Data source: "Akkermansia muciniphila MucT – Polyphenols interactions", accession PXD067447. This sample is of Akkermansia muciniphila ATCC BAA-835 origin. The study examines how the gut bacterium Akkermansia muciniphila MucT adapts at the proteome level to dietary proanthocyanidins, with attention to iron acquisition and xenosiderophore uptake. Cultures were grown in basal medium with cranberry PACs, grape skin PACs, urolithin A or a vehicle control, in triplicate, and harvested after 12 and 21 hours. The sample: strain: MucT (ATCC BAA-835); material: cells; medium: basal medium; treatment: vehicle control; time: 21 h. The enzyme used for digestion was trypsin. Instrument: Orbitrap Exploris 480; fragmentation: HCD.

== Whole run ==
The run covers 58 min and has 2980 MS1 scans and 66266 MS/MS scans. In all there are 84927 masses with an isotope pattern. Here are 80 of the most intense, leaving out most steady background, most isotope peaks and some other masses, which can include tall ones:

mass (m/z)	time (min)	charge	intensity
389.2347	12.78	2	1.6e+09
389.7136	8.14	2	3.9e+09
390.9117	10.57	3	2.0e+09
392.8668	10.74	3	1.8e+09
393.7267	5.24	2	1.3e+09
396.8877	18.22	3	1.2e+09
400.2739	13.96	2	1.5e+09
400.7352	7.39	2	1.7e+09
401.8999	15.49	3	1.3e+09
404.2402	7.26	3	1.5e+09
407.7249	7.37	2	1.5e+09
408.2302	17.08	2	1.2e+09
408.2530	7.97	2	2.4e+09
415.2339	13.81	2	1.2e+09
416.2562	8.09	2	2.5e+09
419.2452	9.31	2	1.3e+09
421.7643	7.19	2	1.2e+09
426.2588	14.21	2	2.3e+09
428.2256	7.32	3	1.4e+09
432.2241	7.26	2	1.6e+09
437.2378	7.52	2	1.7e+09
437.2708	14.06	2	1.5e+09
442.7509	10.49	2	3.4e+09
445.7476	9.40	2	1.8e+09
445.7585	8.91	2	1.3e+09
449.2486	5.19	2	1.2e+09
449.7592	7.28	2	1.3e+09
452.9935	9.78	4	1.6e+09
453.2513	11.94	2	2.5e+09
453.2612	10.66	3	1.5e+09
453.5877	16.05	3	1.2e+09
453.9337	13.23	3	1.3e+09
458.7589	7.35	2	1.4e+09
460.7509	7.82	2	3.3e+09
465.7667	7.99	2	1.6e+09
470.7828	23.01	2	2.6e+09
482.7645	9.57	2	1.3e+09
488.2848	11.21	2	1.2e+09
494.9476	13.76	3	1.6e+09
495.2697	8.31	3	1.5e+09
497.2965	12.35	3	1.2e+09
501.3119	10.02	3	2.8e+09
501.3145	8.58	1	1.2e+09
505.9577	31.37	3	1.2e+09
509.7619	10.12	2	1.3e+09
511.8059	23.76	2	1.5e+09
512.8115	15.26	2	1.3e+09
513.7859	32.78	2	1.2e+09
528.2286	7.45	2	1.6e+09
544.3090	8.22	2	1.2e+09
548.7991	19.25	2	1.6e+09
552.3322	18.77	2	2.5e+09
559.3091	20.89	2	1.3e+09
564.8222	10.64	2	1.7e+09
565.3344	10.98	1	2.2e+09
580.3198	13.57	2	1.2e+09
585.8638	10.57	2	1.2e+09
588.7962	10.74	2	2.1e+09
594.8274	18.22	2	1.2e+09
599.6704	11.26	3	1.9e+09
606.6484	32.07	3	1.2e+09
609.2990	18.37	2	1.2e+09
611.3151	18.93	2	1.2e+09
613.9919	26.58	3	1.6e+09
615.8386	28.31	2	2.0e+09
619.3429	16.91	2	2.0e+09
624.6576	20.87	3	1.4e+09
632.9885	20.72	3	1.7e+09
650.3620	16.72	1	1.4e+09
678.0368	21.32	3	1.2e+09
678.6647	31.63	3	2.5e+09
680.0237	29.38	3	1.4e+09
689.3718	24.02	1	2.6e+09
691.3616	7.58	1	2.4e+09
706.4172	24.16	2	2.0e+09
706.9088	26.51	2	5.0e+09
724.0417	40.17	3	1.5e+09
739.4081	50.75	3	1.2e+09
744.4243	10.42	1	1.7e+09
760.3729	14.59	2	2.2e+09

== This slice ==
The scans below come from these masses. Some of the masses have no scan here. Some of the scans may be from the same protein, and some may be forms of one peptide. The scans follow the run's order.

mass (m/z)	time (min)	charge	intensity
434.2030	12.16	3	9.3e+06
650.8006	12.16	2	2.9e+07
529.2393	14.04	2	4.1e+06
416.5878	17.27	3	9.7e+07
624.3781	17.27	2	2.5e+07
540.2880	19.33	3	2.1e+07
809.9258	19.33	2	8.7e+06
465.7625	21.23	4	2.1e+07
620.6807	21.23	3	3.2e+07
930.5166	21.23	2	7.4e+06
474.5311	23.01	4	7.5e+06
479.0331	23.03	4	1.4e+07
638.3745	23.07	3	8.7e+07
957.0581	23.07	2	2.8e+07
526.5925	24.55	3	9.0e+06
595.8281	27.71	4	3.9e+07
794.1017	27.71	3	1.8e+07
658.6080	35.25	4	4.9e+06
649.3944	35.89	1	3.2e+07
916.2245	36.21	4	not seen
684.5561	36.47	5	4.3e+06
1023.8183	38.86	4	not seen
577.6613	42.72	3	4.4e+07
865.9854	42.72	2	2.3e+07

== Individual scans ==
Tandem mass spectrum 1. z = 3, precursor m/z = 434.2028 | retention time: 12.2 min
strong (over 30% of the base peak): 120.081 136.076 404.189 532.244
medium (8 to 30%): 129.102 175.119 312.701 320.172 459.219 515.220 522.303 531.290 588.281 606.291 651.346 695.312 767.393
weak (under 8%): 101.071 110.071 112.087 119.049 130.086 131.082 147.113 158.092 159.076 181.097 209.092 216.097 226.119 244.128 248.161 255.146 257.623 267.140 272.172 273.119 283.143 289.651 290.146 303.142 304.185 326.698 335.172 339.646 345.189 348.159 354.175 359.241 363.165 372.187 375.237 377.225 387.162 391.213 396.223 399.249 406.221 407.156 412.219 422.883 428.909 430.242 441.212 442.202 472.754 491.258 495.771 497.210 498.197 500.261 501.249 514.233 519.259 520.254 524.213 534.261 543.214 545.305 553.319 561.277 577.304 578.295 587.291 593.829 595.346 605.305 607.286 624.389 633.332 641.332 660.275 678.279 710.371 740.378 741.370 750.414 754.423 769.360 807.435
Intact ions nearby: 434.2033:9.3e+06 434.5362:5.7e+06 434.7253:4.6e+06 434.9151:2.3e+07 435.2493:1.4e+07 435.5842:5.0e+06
Peak labels: y1 +R at 175.119, y2 +D at 290.146, y3 +N at 404.189, y4 +Q at 532.244, y5 +Y at 695.312, y5++ at 348.159, b2 +DK at 244.128, b5 +SGA at 459.219, b6 +F at 606.291, y1-NH3 at 158.092, y2-NH3 at 273.119, y3-NH3 at 387.162, y4-H2O at 514.233, y4-NH3 at 515.220, y4-H2O++ at 257.623, y5-NH3 at 678.279, y5-NH3++ at 339.646, b2-H2O at 226.119, b5-H2O at 441.212, b6-H2O at 588.281, a6 at 578.295, internal SGA at 216.097, internal SGAF at 363.165, immonium Q at 101.071, immonium R-NH3 at 112.087, immonium F at 120.081, immonium Y at 136.076
Likeliest peptide: DKSGAFYQNDR [confident]
Looks chimeric with: NRKPGVEYALR, 3+, precursor 434.91. Ions: y3 at 359.241, b3 at 399.249, y4 at 522.303, b5 at 553.319, y5 at 651.346, y6 at 750.414, y7 at 807.435

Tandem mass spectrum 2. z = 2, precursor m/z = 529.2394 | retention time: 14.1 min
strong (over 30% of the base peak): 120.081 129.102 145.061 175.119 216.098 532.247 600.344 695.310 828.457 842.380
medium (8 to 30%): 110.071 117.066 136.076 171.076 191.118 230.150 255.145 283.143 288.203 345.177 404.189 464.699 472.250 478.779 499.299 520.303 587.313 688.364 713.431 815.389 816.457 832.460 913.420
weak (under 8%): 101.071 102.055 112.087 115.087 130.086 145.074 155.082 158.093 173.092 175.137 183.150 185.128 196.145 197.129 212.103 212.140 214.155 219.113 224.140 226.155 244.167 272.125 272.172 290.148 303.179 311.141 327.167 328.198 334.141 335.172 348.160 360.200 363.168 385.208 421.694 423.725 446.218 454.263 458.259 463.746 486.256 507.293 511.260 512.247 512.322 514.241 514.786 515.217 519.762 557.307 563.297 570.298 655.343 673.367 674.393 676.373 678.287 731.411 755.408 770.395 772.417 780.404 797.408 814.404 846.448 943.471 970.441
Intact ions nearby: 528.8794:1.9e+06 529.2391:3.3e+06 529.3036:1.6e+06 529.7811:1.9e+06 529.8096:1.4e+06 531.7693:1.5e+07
Against scan 1, this peptide measures about 243.12 Da lighter. Recurring here: that scan's y1, y2, y3, y4, y5 and y5++. Shifted by that mass: that scan's b5 to 216.098 (b3 here), b6 to 363.168 (b4 here).
Peak labels: y1 +R at 175.119, y2 +D at 290.148, y3 +N at 404.189, y4 +Q at 532.247, y5 +Y at 695.310, y5++ at 348.160, y6 +F at 842.380, y6++ at 421.694, y7 +A at 913.420, y8 +G at 970.441, b2 +SG at 145.061, b3 +A at 216.098, b4 +F at 363.168, y1-NH3 at 158.093, y4-H2O at 514.241, y4-NH3 at 515.217, y5-NH3 at 678.287, a2 at 117.066, a4 at 335.172, immonium Q at 101.071, immonium R-NH3 at 112.087, immonium F at 120.081, immonium Y at 136.076
Likeliest peptide: SGAFYQNDR [confident]
Looks chimeric with: TKDITGGLPR, 2+, precursor 529.31. Ions: b2 at 230.150, y2 at 272.172, b3 at 345.177, b4 at 458.259, y5 at 499.299, y6 at 600.344, y7 at 713.431, y8 at 828.457

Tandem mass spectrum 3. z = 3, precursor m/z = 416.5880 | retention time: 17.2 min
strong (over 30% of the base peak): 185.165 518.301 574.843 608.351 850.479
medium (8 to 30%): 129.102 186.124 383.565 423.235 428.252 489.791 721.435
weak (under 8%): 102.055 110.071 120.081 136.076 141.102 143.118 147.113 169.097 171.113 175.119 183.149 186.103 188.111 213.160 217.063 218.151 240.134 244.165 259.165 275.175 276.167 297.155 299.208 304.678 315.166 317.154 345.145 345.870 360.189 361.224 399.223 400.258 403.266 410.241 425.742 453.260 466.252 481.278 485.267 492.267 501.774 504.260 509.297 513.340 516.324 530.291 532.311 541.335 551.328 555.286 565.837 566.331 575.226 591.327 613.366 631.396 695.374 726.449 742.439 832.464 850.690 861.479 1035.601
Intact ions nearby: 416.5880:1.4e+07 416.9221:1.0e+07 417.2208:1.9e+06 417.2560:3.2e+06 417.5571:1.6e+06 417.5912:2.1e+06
Peak labels: y1 +R at 175.119, y2 +T at 276.167, y3 +F at 423.235, y4 +K at 551.328, y5 +G at 608.351, y5++ at 304.678, y6 +L at 721.435, y6++ at 361.224, y7 +E at 850.479, y7++ at 425.742, y8++ +K at 489.791, y9 +G at 1035.601, y9++ at 518.301, y9+++ at 345.870, y10++ +L at 574.843, y10+++ at 383.565, b2 +VL at 213.160, y5-NH3 at 591.327, y7-H2O at 832.464, y8-NH3++ at 481.278, y9-H2O++ at 509.297, y10-H2O++ at 565.837, y10-NH3++ at 566.331, a2 at 185.165, internal LG-CO at 143.118, internal LG at 171.113, internal GK at 186.124, internal GKE-H2O at 297.155, internal LGK at 299.208, internal GKE at 315.166, internal LGKE at 428.252, immonium E at 102.055, immonium F at 120.081
Likeliest peptide: VLGKELGKFTR [confident]

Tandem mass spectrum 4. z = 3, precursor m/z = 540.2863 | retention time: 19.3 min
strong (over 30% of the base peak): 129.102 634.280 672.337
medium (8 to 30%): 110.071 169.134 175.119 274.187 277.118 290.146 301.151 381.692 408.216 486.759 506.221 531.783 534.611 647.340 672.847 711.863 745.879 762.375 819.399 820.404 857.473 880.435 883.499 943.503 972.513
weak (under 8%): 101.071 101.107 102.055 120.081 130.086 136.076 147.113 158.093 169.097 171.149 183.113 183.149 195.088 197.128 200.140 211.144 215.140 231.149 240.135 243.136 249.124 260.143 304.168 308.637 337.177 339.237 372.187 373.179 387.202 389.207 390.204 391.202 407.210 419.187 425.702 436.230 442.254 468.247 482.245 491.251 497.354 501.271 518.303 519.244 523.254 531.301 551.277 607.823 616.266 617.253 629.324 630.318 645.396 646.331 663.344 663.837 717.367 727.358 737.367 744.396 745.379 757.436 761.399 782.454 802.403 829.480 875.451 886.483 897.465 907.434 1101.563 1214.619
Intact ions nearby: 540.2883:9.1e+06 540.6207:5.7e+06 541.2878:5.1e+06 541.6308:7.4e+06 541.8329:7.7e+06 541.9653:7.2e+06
Peak labels: y1 +R at 175.119, y2 +D at 290.146, y3 +E at 419.187, y4 +S at 506.221, y5 +Q at 634.280, y6 +K at 762.375, y6++ at 381.692, y7 +I at 875.451, y8 +P at 972.513, y8++ at 486.759, y9 +E at 1101.563, y9++ at 551.277, y10++ +L at 607.823, y11++ +E at 672.337, y12++ +F at 745.879, b4 at 518.303, b5 +E at 647.340, b6 +P at 744.396, b7 +I at 857.473, y1-NH3 at 158.093, y5-H2O at 616.266, y5-NH3 at 617.253, y5-H2O++ at 308.637, y6-NH3++ at 373.179, y11-H2O++ at 663.344, y11-NH3++ at 663.837, y12-NH3++ at 737.367, b3-H2O at 387.202, b4-NH3 at 501.271, b5-H2O at 629.324, b5-NH3 at 630.318, b6-NH3 at 727.358, a1 at 101.107, a7 at 829.480, precursor-NH3+++ at 534.611, internal PI-CO at 183.149, internal PI at 211.144, internal EL-CO at 215.140, internal EL at 243.136, internal FE-CO at 249.124, internal FE at 277.118, internal PIK at 339.237, internal FEL at 390.204, internal FELE at 519.244, immonium Q at 101.071, immonium E at 102.055, immonium F at 120.081
Likeliest peptide: KFELEPIKQSEDR [confident]

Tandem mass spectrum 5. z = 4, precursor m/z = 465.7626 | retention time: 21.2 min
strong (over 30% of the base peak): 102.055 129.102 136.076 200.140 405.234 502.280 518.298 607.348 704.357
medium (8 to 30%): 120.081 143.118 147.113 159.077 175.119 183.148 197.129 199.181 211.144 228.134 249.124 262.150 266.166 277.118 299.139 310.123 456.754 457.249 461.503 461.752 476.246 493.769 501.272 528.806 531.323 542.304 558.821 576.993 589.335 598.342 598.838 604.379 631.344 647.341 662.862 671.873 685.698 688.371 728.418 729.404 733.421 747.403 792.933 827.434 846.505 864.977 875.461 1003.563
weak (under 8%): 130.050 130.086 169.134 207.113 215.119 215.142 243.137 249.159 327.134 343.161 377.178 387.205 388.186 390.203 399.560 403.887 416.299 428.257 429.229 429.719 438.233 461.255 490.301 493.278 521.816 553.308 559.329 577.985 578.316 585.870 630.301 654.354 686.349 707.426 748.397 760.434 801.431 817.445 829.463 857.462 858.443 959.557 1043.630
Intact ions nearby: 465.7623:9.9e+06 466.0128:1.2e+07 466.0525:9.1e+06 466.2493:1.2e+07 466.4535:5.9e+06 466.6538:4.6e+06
Compared with scan 4, the neutral mass is about 241.18 Da heavier. Recurring here: scan 4's b4 and b5. Shifted by that mass: that scan's y1 to 416.299 (y3 here), y2 to 531.323 (y4 here), y4 to 747.403 (y6 here), y5 to 875.461 (y7 here), y6 to 1003.563 (y8 here).
Peak labels: y1 +K at 147.113, y3 +RL at 416.299, y4 +D at 531.323, y4++ at 266.166, y6 +SE at 747.403, y7 +Q at 875.461, y7++ at 438.233, y8 +K at 1003.563, y8++ at 502.280, y9++ +I at 558.821, y10++ +P at 607.348, y10+++ at 405.234, y11++ +E at 671.873, y12++ +L at 728.418, y13++ +E at 792.933, y14+++ +F at 577.985, b4 at 518.298, b5 +E at 647.341, y1-H2O at 129.102, y1-NH3 at 130.086, y3-NH3++ at 200.140, y7-NH3 at 858.443, y7-H2O++ at 429.229, y7-NH3++ at 429.719, y8-H2O++ at 493.278, y8-NH3++ at 493.769, y10-H2O++ at 598.342, y10-NH3++ at 598.838, y11-H2O++ at 662.862, b3-H2O at 387.205, b3-NH3 at 388.186, b4-NH3 at 501.272, a4 at 490.301, precursor-H2O++++ at 461.255, precursor-NH3++++ at 461.503, internal PI-CO at 183.148, internal PI at 211.144, internal FE-CO at 249.124, internal FE at 277.118, internal FEL at 390.203, immonium E at 102.055, immonium F at 120.081, precursor-NH3++++ M+1 at 461.752, y14+++ M+1 at 578.316
Likeliest peptide: KFELEPIKQSEDRLK [confident]
Looks chimeric with: NLDLVDSR, 2+, precursor 466.25. Ions: y1 at 175.119, b2 at 228.134, y2 at 262.150, b3 at 343.161, y3 at 377.178, y4 at 476.246, y6 at 704.357, y7 at 817.445

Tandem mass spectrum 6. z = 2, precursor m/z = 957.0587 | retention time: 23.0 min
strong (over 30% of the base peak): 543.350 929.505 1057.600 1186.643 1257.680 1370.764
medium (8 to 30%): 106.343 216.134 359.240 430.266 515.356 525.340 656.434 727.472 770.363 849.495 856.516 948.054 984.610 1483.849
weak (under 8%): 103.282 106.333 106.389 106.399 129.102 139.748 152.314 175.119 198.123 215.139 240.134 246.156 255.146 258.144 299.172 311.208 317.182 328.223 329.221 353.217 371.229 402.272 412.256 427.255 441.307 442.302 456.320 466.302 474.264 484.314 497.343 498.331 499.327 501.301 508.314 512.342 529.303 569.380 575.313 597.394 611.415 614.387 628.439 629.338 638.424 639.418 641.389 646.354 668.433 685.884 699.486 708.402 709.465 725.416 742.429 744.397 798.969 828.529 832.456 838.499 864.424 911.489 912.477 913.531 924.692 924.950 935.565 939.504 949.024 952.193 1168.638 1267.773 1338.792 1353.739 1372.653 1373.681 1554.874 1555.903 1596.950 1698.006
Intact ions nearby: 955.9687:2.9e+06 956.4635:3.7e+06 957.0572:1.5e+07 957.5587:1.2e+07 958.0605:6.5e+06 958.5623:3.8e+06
Peak labels: y1 +R at 175.119, y2 +A at 246.156, y3 +L at 359.240, y4 +D at 474.264, y5 +T at 575.313, y6 +A at 646.354, y8 +SV at 832.456, y9 +P at 929.505, y10 +K at 1057.600, y10++ at 529.303, y11 +E at 1186.643, y12 +A at 1257.680, y12++ at 629.338, y13 +I at 1370.764, y13++ at 685.884, y14 +I at 1483.849, y14++ at 742.429, y15++ +L at 798.969, y16++ +T at 849.495, b2 +SK at 216.134, b3 +T at 317.182, b4 +L at 430.266, b5 +I at 543.350, b6 +I at 656.434, b7 +A at 727.472, b8 +E at 856.516, b9 +K at 984.610, b12 +PSV at 1267.773, b13 +A at 1338.792, b15 +TD at 1554.874, y9-H2O at 911.489, y9-NH3 at 912.477, y11-H2O at 1168.638, y13-NH3 at 1353.739, b2-H2O at 198.123, b3-H2O at 299.172, b4-H2O at 412.256, b5-H2O at 525.340, b6-H2O at 638.424, b7-H2O at 709.465, b8-H2O at 838.499, a4 at 402.272, a5 at 515.356, a6 at 628.439, precursor-H2O++ at 948.054, internal TL at 215.139, internal EK-H2O at 240.134, internal EK at 258.144, internal TLI at 328.223, internal IIAE at 427.255, internal TLII at 441.307, internal KTLI at 456.320
Likeliest peptide: SKTLIIAEKPSVATDLAR [confident]

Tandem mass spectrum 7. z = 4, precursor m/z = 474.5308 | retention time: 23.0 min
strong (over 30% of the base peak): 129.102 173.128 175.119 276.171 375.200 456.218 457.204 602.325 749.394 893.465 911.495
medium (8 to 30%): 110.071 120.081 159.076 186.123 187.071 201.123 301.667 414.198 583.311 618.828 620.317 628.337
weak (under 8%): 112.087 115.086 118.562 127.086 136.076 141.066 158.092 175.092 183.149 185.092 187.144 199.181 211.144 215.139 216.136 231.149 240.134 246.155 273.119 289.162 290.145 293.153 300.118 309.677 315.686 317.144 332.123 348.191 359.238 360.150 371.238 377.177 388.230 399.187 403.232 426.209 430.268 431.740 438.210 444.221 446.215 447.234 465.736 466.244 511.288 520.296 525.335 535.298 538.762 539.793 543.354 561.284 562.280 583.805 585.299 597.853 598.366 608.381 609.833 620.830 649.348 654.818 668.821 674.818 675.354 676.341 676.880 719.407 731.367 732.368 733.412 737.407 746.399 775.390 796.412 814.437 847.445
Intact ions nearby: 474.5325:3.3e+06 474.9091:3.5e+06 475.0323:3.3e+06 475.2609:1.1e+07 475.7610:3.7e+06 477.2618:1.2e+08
Compared with scan 6, this peptide measures about 18.01 Da lighter. The peaks in common include scan 6's b2, b4, b5, y1, y2 and y3. Shifted by that mass, divided by the ion's charge: that scan's y6 to 628.337, y8 to 814.437, y9 to 911.495, y10++ to 520.296, y13++ to 676.880.
Peak labels: y1 +R at 175.119, y2 +A at 246.155, y3 +L at 359.238, y6 +AT[Dehydrated]D at 628.337, y8 +SV at 814.437, y9 +P at 911.495, y10++ +K at 520.296, y13++ +IAE at 676.880, y14++ +I at 733.412, b2 +SK at 216.136, b4 +TL at 430.268, b5 +I at 543.354, y1-NH3 at 158.092, y10-H2O++ at 511.288, b5-H2O at 525.335, immonium R-NH3 at 112.087
Likeliest peptide: SKTLIIAEKPSVAT[Dehydrated]DLAR [possible] / SKTLIIAEKPSVATD[Dehydrated]LAR [unlikely] / SKTLIIAEKPS[Dehydrated]VATDLAR [unlikely]
The fragments leave the site open.

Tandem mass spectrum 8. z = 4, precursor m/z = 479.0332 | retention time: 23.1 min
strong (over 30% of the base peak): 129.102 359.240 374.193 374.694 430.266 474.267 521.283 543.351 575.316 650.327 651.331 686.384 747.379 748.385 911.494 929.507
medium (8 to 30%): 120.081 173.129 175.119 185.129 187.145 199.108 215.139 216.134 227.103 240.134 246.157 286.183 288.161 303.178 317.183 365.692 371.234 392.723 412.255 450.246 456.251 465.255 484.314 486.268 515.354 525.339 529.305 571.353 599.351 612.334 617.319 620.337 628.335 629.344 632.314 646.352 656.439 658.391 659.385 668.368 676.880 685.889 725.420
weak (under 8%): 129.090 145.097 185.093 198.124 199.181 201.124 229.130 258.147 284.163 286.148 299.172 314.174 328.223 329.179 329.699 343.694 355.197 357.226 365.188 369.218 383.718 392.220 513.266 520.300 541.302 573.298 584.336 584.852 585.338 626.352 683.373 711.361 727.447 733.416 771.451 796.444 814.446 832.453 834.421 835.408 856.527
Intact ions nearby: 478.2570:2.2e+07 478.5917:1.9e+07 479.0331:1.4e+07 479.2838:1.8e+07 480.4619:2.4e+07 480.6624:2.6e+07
The same neutral mass as scan 6, in a different charge state and at about the same time. The peaks in common include that scan's y4, y5, y6, y8, y9, y10++, y12++ and y13++.
Peak labels: y1 +R at 175.119, y2 +A at 246.157, y3 +L at 359.240, y4 +D at 474.267, y5 +T at 575.316, y5++ at 288.161, y6 +A at 646.352, y8 +SV at 832.453, y9 +P at 929.507, y9++ at 465.255, y10++ +K at 529.305, y12++ +AE at 629.344, y13++ +I at 685.889, b2 +SK at 216.134, b3 +T at 317.183, b4 +L at 430.266, b5 +I at 543.351, b6 +I at 656.439, b11++ at 584.852, y2-NH3 at 229.130, y8-H2O at 814.446, y9-H2O at 911.494, y10-H2O++ at 520.300, y12-H2O++ at 620.337, y13-H2O++ at 676.880, b2-H2O at 198.124, b2-NH3 at 199.108, b3-H2O at 299.172, b4-H2O at 412.255, b5-H2O at 525.339, a5 at 515.354, internal PS at 185.093, internal IA at 185.129, internal TL-CO at 187.145, internal TL at 215.139, internal EK-H2O at 240.134, internal EK at 258.147, internal PSV at 284.163, internal IAE at 314.174, internal TLI at 328.223, internal EKP at 355.197
Likeliest peptide: SKTLIIAEKPSVATDLAR [confident]
Looks chimeric with: SIREISPEAFQR, 3+, precursor 478.26. Ions: b2 at 201.124, y2 at 303.178, b3 at 357.226, y3 at 450.246, b4 at 486.268, y4 at 521.283, b5 at 599.351, y5 at 650.327, b6 at 686.384, y6 at 747.379

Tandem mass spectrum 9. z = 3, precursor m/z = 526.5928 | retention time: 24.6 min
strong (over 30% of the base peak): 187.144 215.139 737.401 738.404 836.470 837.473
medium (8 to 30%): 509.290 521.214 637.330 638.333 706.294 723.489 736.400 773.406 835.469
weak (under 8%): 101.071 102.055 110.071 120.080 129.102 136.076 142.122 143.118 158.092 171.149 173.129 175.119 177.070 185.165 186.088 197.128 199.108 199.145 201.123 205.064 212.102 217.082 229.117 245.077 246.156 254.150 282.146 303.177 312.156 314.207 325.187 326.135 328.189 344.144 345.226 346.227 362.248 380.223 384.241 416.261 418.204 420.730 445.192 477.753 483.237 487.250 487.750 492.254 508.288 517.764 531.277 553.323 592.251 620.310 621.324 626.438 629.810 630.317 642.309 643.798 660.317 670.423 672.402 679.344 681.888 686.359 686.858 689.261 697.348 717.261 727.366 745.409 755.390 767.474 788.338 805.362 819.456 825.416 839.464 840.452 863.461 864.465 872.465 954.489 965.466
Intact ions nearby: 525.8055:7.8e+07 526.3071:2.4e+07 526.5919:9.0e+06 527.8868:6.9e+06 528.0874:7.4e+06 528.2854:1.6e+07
Peak labels: y1 +R at 175.119, y3 +AG at 303.177, y4 +D at 418.204, y5 +C at 521.214, y6 +A at 592.251, y7 +N at 706.294, y8 +V at 805.362, b5 at 531.277, b6 +E at 660.317, b7 +I at 773.406, b8 +V at 872.465, y1-NH3 at 158.092, y7-NH3 at 689.261, y8-NH3 at 788.338, b2-NH3 at 199.108, b6-H2O at 642.309, b7-H2O at 755.390, a7 at 745.409, immonium E at 102.055
Likeliest peptide: SKDVTEIVNACDAGR [probable]
Looks chimeric with: TIVVEYVAR, 2+, precursor 525.30. Ions: b2 at 215.139, y2 at 246.156, b3 at 314.207, y3 at 345.226, y4 at 508.288, y5 at 637.330, y6 at 736.400, y7 at 835.469

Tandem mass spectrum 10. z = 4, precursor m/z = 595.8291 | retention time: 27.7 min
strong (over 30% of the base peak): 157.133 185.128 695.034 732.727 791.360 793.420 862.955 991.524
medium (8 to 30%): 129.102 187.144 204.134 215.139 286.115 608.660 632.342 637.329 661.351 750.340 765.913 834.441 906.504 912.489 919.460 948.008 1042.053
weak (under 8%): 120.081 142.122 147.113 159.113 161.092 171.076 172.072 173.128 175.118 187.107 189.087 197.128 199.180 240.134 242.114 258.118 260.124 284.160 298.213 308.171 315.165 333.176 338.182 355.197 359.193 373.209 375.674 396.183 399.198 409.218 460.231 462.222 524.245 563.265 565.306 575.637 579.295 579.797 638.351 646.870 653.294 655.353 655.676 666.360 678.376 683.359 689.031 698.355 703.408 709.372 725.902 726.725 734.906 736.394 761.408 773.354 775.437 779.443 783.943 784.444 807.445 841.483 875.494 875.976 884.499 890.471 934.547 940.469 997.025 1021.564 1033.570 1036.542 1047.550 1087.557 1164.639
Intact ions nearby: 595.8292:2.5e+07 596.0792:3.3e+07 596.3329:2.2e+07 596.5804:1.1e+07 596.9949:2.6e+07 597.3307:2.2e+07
Peak labels: y1 +K at 147.113, y2 +G at 204.134, y3 +E at 333.176, y4 +E at 462.222, y5 +T at 563.265, y7 +PM at 791.360, y7++ at 396.183, y8 +K at 919.460, y8++ at 460.231, y9 +K at 1047.550, y12++ +LEQ at 709.372, y13++ +L at 765.913, y14++ +H at 834.441, y15++ +G at 862.955, y15+++ at 575.637, y16++ +V at 912.489, y16+++ at 608.660, y17++ +A at 948.008, y17+++ at 632.342, y18++ +S at 991.524, y18+++ at 661.351, y19++ +T at 1042.053, y19+++ at 695.034, y20+++ +I at 732.727, b2 +AI at 185.128, b3 +I at 298.213, y1-H2O at 129.102, y2-NH3 at 187.107, y3-H2O at 315.165, y7-H2O at 773.354, y10-NH3++ at 579.797, a2 at 157.133, internal TS-CO at 161.092, internal TS-H2O at 171.076, internal IT-CO at 187.144, internal TS at 189.087, internal IT-H2O at 197.128, internal IT at 215.139, internal TSA-H2O at 242.114, internal TSA at 260.124, internal GHL at 308.171, internal TSAV at 359.193, internal ITSA at 373.209
Likeliest peptide: AIITSAVGHLLEQKKPMTEEGK [confident]

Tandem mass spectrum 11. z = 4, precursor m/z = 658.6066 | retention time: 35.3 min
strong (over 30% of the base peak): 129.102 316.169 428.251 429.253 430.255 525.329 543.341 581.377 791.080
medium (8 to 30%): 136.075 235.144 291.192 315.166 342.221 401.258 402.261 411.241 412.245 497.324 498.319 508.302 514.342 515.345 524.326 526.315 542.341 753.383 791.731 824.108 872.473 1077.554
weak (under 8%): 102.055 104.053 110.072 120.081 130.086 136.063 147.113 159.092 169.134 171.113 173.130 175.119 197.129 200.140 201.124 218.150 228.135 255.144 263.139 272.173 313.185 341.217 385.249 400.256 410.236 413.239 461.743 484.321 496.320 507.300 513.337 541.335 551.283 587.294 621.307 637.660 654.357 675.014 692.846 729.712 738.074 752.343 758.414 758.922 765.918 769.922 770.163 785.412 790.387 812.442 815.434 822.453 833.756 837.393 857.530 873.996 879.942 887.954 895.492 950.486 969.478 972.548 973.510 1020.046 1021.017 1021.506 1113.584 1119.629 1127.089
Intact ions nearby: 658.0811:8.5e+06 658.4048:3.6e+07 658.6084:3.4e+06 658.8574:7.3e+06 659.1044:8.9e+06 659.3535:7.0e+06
Peak labels: y1 +R at 175.119, y2 +P at 272.173, y3 +I at 385.249, y4 +V at 484.321, y5 +P at 581.377, y5++ at 291.192, y7 +YL at 857.530, y8 +D at 972.548, y9 +F at 1119.629, y12++ +PWK at 765.918, y13++ +L at 822.453, b5 at 587.294, b10++ at 551.283, b12++ +PW at 692.846, b15++ +KFD at 887.954, b16++ +Y at 969.478, y2-NH3 at 255.144, precursor-NH3++++ at 654.357, immonium E at 102.055, immonium M at 104.053, immonium F at 120.081, immonium Y at 136.075, immonium W at 159.092
Likeliest peptide: KPMTEEGKSLPWKFDYLPVIPR [probable]

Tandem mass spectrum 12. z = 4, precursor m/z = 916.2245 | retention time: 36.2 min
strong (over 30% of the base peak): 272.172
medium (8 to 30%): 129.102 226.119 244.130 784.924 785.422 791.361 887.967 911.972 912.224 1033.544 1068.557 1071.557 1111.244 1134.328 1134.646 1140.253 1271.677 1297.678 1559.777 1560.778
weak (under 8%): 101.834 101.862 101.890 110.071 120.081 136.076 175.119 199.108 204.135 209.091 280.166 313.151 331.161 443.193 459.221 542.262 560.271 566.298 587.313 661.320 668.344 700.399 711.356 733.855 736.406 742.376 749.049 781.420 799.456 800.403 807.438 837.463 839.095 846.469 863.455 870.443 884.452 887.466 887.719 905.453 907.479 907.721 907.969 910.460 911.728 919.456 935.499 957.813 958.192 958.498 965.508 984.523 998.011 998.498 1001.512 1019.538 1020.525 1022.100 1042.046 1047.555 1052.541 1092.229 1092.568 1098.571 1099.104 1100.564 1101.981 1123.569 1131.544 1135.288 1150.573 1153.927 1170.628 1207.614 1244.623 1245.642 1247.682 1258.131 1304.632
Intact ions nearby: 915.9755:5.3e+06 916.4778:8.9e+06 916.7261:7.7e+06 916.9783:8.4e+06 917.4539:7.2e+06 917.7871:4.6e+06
Against scan 10, the neutral mass is about 1281.58 Da heavier. Shared peaks include scan 10's y2, y7, y8, y9 and y19++.
Peak labels: y2 +GK at 204.135, y7 at 791.361, y8 +K at 919.456, y9 +K at 1047.555, y19++ at 1042.046, y27+++ at 1019.538, y28+++ +F at 1068.557, y29+++ +A at 1092.229, y30+++ +G at 1111.244, y31+++ +S at 1140.253, y32++++ +K at 887.466, b2 +DK at 244.130, b3 +S at 331.161, b5 +GA at 459.221, b13++ at 733.855, b19++ at 998.011, b20+++ +H at 711.356, b21+++ +L at 749.049, y1-H2O at 129.102, y19-NH3++ at 1033.544, b2-H2O at 226.119, b3-H2O at 313.151, precursor-H2O++++ at 911.728, precursor-NH3++++ at 911.972, immonium H at 110.071, immonium F at 120.081, immonium Y at 136.076, y32++++ M+1 at 887.719, y32++++ M+2 at 887.967, precursor-NH3++++ M+1 at 912.224, y29+++ M+1 at 1092.568
Likeliest peptide: DKSGAFYQNDRAIITSAVGHLLEQKKPMTEEGK [confident]
Looks chimeric with: FDPTVTVSFHLTVDPR, 2+, precursor 915.97. Ions: y1 at 175.119, y2 at 272.172, b5 at 560.271, y5 at 587.313, b6 at 661.320, y6 at 700.399, y7 at 837.463, y8 at 984.523, y9 at 1071.557, b10 at 1131.544, y10 at 1170.628, y11 at 1271.677, b14 at 1559.777

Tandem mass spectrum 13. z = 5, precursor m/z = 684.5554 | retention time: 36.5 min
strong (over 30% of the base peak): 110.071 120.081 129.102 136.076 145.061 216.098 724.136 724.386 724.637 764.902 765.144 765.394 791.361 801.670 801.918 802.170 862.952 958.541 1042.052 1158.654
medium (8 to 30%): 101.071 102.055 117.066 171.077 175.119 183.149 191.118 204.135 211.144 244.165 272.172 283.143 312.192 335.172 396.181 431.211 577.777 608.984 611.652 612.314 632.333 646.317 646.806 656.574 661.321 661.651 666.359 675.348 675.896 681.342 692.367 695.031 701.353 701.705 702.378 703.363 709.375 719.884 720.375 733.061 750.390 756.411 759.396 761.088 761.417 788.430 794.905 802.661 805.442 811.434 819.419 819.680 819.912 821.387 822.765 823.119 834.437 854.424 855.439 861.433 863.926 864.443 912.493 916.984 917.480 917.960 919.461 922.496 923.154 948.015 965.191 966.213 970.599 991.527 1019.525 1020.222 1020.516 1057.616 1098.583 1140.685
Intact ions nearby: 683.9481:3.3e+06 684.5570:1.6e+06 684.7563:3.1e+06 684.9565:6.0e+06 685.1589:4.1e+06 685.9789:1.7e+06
Against scan 12, this peptide measures about 243.13 Da lighter. Recurring here: that scan's y2, y7, y8, y19++ and y27+++. Shifted by that mass: scan 12's b5 to 216.098 (b3 here).
Peak labels: y2 +GK at 204.135, y7 at 791.361, y7++ at 396.181, y8 +K at 919.461, y12++ at 709.375, y14++ +HL at 834.437, y15++ +G at 862.952, y16++ +V at 912.493, y17++ +A at 948.015, y17+++ at 632.333, y18++ +S at 991.527, y19++ +T at 1042.052, y19+++ at 695.031, y20++ +I at 1098.583, y25+++ at 922.496, y26+++ +Q at 965.191, y27+++ +Y at 1019.525, b2 +SG at 145.061, b3 +A at 216.098, y1-H2O at 129.102, y15-NH3++ at 854.424, a2 at 117.066, precursor++++ at 855.439, immonium Q at 101.071, immonium E at 102.055, immonium H at 110.071, immonium F at 120.081, immonium Y at 136.076
Likeliest peptide: SGAFYQNDRAIITSAVGHLLEQKKPMTEEGK [confident]

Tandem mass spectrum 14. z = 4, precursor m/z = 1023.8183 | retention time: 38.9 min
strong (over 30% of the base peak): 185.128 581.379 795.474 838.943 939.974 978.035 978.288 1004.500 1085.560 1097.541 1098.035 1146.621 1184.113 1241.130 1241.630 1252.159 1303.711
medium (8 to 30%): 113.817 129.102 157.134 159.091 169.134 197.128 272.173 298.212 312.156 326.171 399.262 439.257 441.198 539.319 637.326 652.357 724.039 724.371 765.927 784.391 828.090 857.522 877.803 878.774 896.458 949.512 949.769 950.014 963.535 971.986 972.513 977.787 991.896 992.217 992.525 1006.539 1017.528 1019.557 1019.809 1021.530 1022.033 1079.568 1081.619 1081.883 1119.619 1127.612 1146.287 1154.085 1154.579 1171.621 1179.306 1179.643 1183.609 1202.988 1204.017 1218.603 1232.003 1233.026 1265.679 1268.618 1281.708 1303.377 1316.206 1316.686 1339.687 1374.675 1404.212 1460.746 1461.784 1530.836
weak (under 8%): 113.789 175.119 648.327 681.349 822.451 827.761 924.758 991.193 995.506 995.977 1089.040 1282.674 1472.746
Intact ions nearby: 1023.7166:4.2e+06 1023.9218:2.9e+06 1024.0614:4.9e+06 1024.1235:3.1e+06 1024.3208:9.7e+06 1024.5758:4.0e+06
Against scan 11, this peptide measures about 1460.85 Da heavier. The peaks in common include that scan's y1, y2, y5, y7, y9 and y12++. Shifted by that mass, divided by the ion's charge: scan 11's b10++ to 1281.708 (b24++ here).
Peak labels: y1 +R at 175.119, y2 +P at 272.173, y5 +PVI at 581.379, y7 +YL at 857.522, y9 +FD at 1119.619, y12 +PWK at 1530.836, y12++ at 765.927, y21++ at 1252.159, y22++ +K at 1316.206, y22+++ at 877.803, y29+++ at 1146.287, y30+++ +V at 1179.306, y31+++ +A at 1202.988, y32+++ +S at 1232.003, y33+++ +T at 1265.679, y33++++ at 949.512, y34+++ +I at 1303.377, y34++++ at 977.787, b2 +AI at 185.128, b3 +I at 298.212, b4 +T at 399.262, b15++ at 795.474, b24++ at 1281.708, b6-H2O at 539.319, a2 at 157.134, precursor-NH3++++ at 1019.557, immonium W at 159.091, y33++++ M+1 at 949.769, y33++++ M+2 at 950.014, y34++++ M+1 at 978.035, y34++++ M+2 at 978.288, precursor-NH3++++ M+1 at 1019.809, y29+++ M+1 at 1146.621, y30+++ M+1 at 1179.643, y34+++ M+1 at 1303.711
Likeliest peptide: AIITSAVGHLLEQKKPMTEEGKSLPWKFDYLPVIPR [probable]

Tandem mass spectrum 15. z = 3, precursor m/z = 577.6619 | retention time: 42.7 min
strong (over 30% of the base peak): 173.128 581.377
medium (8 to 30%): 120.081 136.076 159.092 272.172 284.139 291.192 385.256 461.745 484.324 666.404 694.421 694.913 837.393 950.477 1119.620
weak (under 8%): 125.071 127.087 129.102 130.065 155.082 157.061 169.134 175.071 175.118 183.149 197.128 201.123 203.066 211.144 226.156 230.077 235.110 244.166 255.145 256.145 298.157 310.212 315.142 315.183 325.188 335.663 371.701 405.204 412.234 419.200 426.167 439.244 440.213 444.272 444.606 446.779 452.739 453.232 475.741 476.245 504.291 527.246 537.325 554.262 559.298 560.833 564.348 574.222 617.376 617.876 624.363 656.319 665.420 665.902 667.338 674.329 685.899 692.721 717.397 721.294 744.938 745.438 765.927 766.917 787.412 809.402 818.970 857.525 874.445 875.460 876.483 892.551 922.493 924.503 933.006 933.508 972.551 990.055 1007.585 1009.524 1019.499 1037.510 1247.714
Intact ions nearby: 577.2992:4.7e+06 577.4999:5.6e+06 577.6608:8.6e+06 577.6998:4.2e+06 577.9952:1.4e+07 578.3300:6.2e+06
Against scan 11, the neutral mass is about 900.43 Da lighter. Recurring here: that scan's y3, y4, y5, y5++, y7, y8, y9 and y12++.
Peak labels: y1 +R at 175.118, y2 +P at 272.172, y3 +I at 385.256, y4 +V at 484.324, y5 +P at 581.377, y5++ at 291.192, y7 +YL at 857.525, y8 +D at 972.551, y9 +F at 1119.620, y10 +K at 1247.714, y10++ at 624.363, y11++ +W at 717.397, y12++ +P at 765.927, b2 +SL at 201.123, b7 at 874.445, b8 +Y at 1037.510, y2-NH3 at 255.145, y5-NH3 at 564.348, b6-NH3++ at 371.701, b8-H2O at 1019.499, a2 at 173.128, internal PV-CO at 169.134, internal LP-CO at 183.149, internal PV at 197.128, internal LP at 211.144, internal PW-CO at 256.145, internal PW at 284.139, internal LPV at 310.212, internal WK at 315.183, internal PWK at 412.234, internal FDY at 426.167, internal KFDY at 554.262, internal PWKFD at 674.329, internal PWKFDY at 837.393, immonium F at 120.081, immonium Y at 136.076, immonium W at 159.092
Likeliest peptide: SLPWKFDYLPVIPR [confident]
Looks chimeric with: SDWQGFSPLNDFTGPLLDNLKRHPK, 5+, precursor 577.30. Ions: b2 at 203.066, y2 at 244.166, y4 at 537.325, b5 at 574.222, y5 at 665.420, b6 at 721.294, y7 at 892.551

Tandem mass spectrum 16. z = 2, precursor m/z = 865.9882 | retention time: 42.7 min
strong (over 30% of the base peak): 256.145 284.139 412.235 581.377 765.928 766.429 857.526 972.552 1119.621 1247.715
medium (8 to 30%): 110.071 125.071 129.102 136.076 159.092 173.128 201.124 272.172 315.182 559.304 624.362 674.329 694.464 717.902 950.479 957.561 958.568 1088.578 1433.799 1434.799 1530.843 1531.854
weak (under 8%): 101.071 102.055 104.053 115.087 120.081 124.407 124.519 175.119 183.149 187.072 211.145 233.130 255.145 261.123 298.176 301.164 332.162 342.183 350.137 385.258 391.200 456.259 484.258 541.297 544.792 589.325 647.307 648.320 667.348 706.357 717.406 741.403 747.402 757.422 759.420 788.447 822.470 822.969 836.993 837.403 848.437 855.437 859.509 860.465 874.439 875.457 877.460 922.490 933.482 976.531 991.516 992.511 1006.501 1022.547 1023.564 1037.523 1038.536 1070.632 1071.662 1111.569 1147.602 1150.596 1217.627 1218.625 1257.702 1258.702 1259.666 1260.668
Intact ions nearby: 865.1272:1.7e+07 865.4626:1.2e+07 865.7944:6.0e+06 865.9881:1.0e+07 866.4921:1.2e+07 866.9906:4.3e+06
Same neutral mass as scan 15, in a different charge state and at about the same time. Recurring here: that scan's y5, y7, y8, y9, y10, y10++, y11++ and y12++.
Peak labels: y1 +R at 175.119, y2 +P at 272.172, y3 +I at 385.258, y5 +PV at 581.377, y6 +L at 694.464, y7 +Y at 857.526, y8 +D at 972.552, y9 +F at 1119.621, y10 +K at 1247.715, y10++ at 624.362, y11 +W at 1433.799, y11++ at 717.406, y12 +P at 1530.843, y12++ at 765.928, y13++ +L at 822.470, b2 +SL at 201.124, b3 +P at 298.176, b4 +W at 484.258, b6 +KF at 759.420, b7 +D at 874.439, b9 +YL at 1150.596, y2-NH3 at 255.145, y12-NH3++ at 757.422, b6-H2O at 741.403, a2 at 173.128, a4 at 456.259, internal LP-CO at 183.149, internal LP at 211.145, internal PW-CO at 256.145, internal PW at 284.139, internal WK at 315.182, internal KFD at 391.200, internal PWK at 412.235, internal PWKF at 559.304, internal PWKFD at 674.329, immonium F at 120.081, immonium Y at 136.076, immonium W at 159.092, y11++ M+1 at 717.902, y12++ M+1 at 766.429, y13++ M+1 at 822.969, y11 M+1 at 1434.799, y12 M+1 at 1531.854
Likeliest peptide: SLPWKFDYLPVIPR [confident]

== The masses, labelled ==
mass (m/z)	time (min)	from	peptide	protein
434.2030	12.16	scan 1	DKSGAFYQNDR	DNA topoisomerase (B2UQJ6)
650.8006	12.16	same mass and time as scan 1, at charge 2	DKSGAFYQNDR	DNA topoisomerase (B2UQJ6)
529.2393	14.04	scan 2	SGAFYQNDR	DNA topoisomerase (B2UQJ6)
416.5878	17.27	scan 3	VLGKELGKFTR	DNA topoisomerase (B2UQJ6)
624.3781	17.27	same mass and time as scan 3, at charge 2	VLGKELGKFTR	DNA topoisomerase (B2UQJ6)
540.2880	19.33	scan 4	KFELEPIKQSEDR	DNA topoisomerase (B2UQJ6)
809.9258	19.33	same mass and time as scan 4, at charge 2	KFELEPIKQSEDR	DNA topoisomerase (B2UQJ6)
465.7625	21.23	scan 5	KFELEPIKQSEDRLK	DNA topoisomerase (B2UQJ6)
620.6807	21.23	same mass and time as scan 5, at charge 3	KFELEPIKQSEDRLK	DNA topoisomerase (B2UQJ6)
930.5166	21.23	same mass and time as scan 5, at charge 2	KFELEPIKQSEDRLK	DNA topoisomerase (B2UQJ6)
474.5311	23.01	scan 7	SKTLIIAEKPSVAT[Dehydrated]DLAR (site uncertain)	DNA topoisomerase (B2UQJ6)
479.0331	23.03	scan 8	SKTLIIAEKPSVATDLAR	DNA topoisomerase (B2UQJ6)
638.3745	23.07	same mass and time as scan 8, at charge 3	SKTLIIAEKPSVATDLAR	DNA topoisomerase (B2UQJ6)
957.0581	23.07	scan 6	SKTLIIAEKPSVATDLAR	DNA topoisomerase (B2UQJ6)
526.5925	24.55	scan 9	SKDVTEIVNACDAGR	DNA topoisomerase (B2UQJ6)
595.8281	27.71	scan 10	AIITSAVGHLLEQKKPMTEEGK	DNA topoisomerase (B2UQJ6)
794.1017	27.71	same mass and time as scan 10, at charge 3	AIITSAVGHLLEQKKPMTEEGK	DNA topoisomerase (B2UQJ6)
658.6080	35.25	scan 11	KPMTEEGKSLPWKFDYLPVIPR	DNA topoisomerase (B2UQJ6)
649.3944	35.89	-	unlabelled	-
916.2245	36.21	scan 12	DKSGAFYQNDRAIITSAVGHLLEQKKPMTEEGK	DNA topoisomerase (B2UQJ6)
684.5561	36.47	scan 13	SGAFYQNDRAIITSAVGHLLEQKKPMTEEGK	DNA topoisomerase (B2UQJ6)
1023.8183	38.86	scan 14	AIITSAVGHLLEQKKPMTEEGKSLPWKFDYLPVIPR	DNA topoisomerase (B2UQJ6)
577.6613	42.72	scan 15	SLPWKFDYLPVIPR	DNA topoisomerase (B2UQJ6)
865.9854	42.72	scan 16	SLPWKFDYLPVIPR	DNA topoisomerase (B2UQJ6)

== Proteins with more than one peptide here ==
- Scans 1, 2, 3, 4, 5, 6, 7, 8, 9, 10, 11, 12, 13, 14, 15 and 16: 13 peptides of DNA topoisomerase (Amuc_0898, B2UQJ6). These scans cover residues 2-92 and 100-114 of its 869 residues.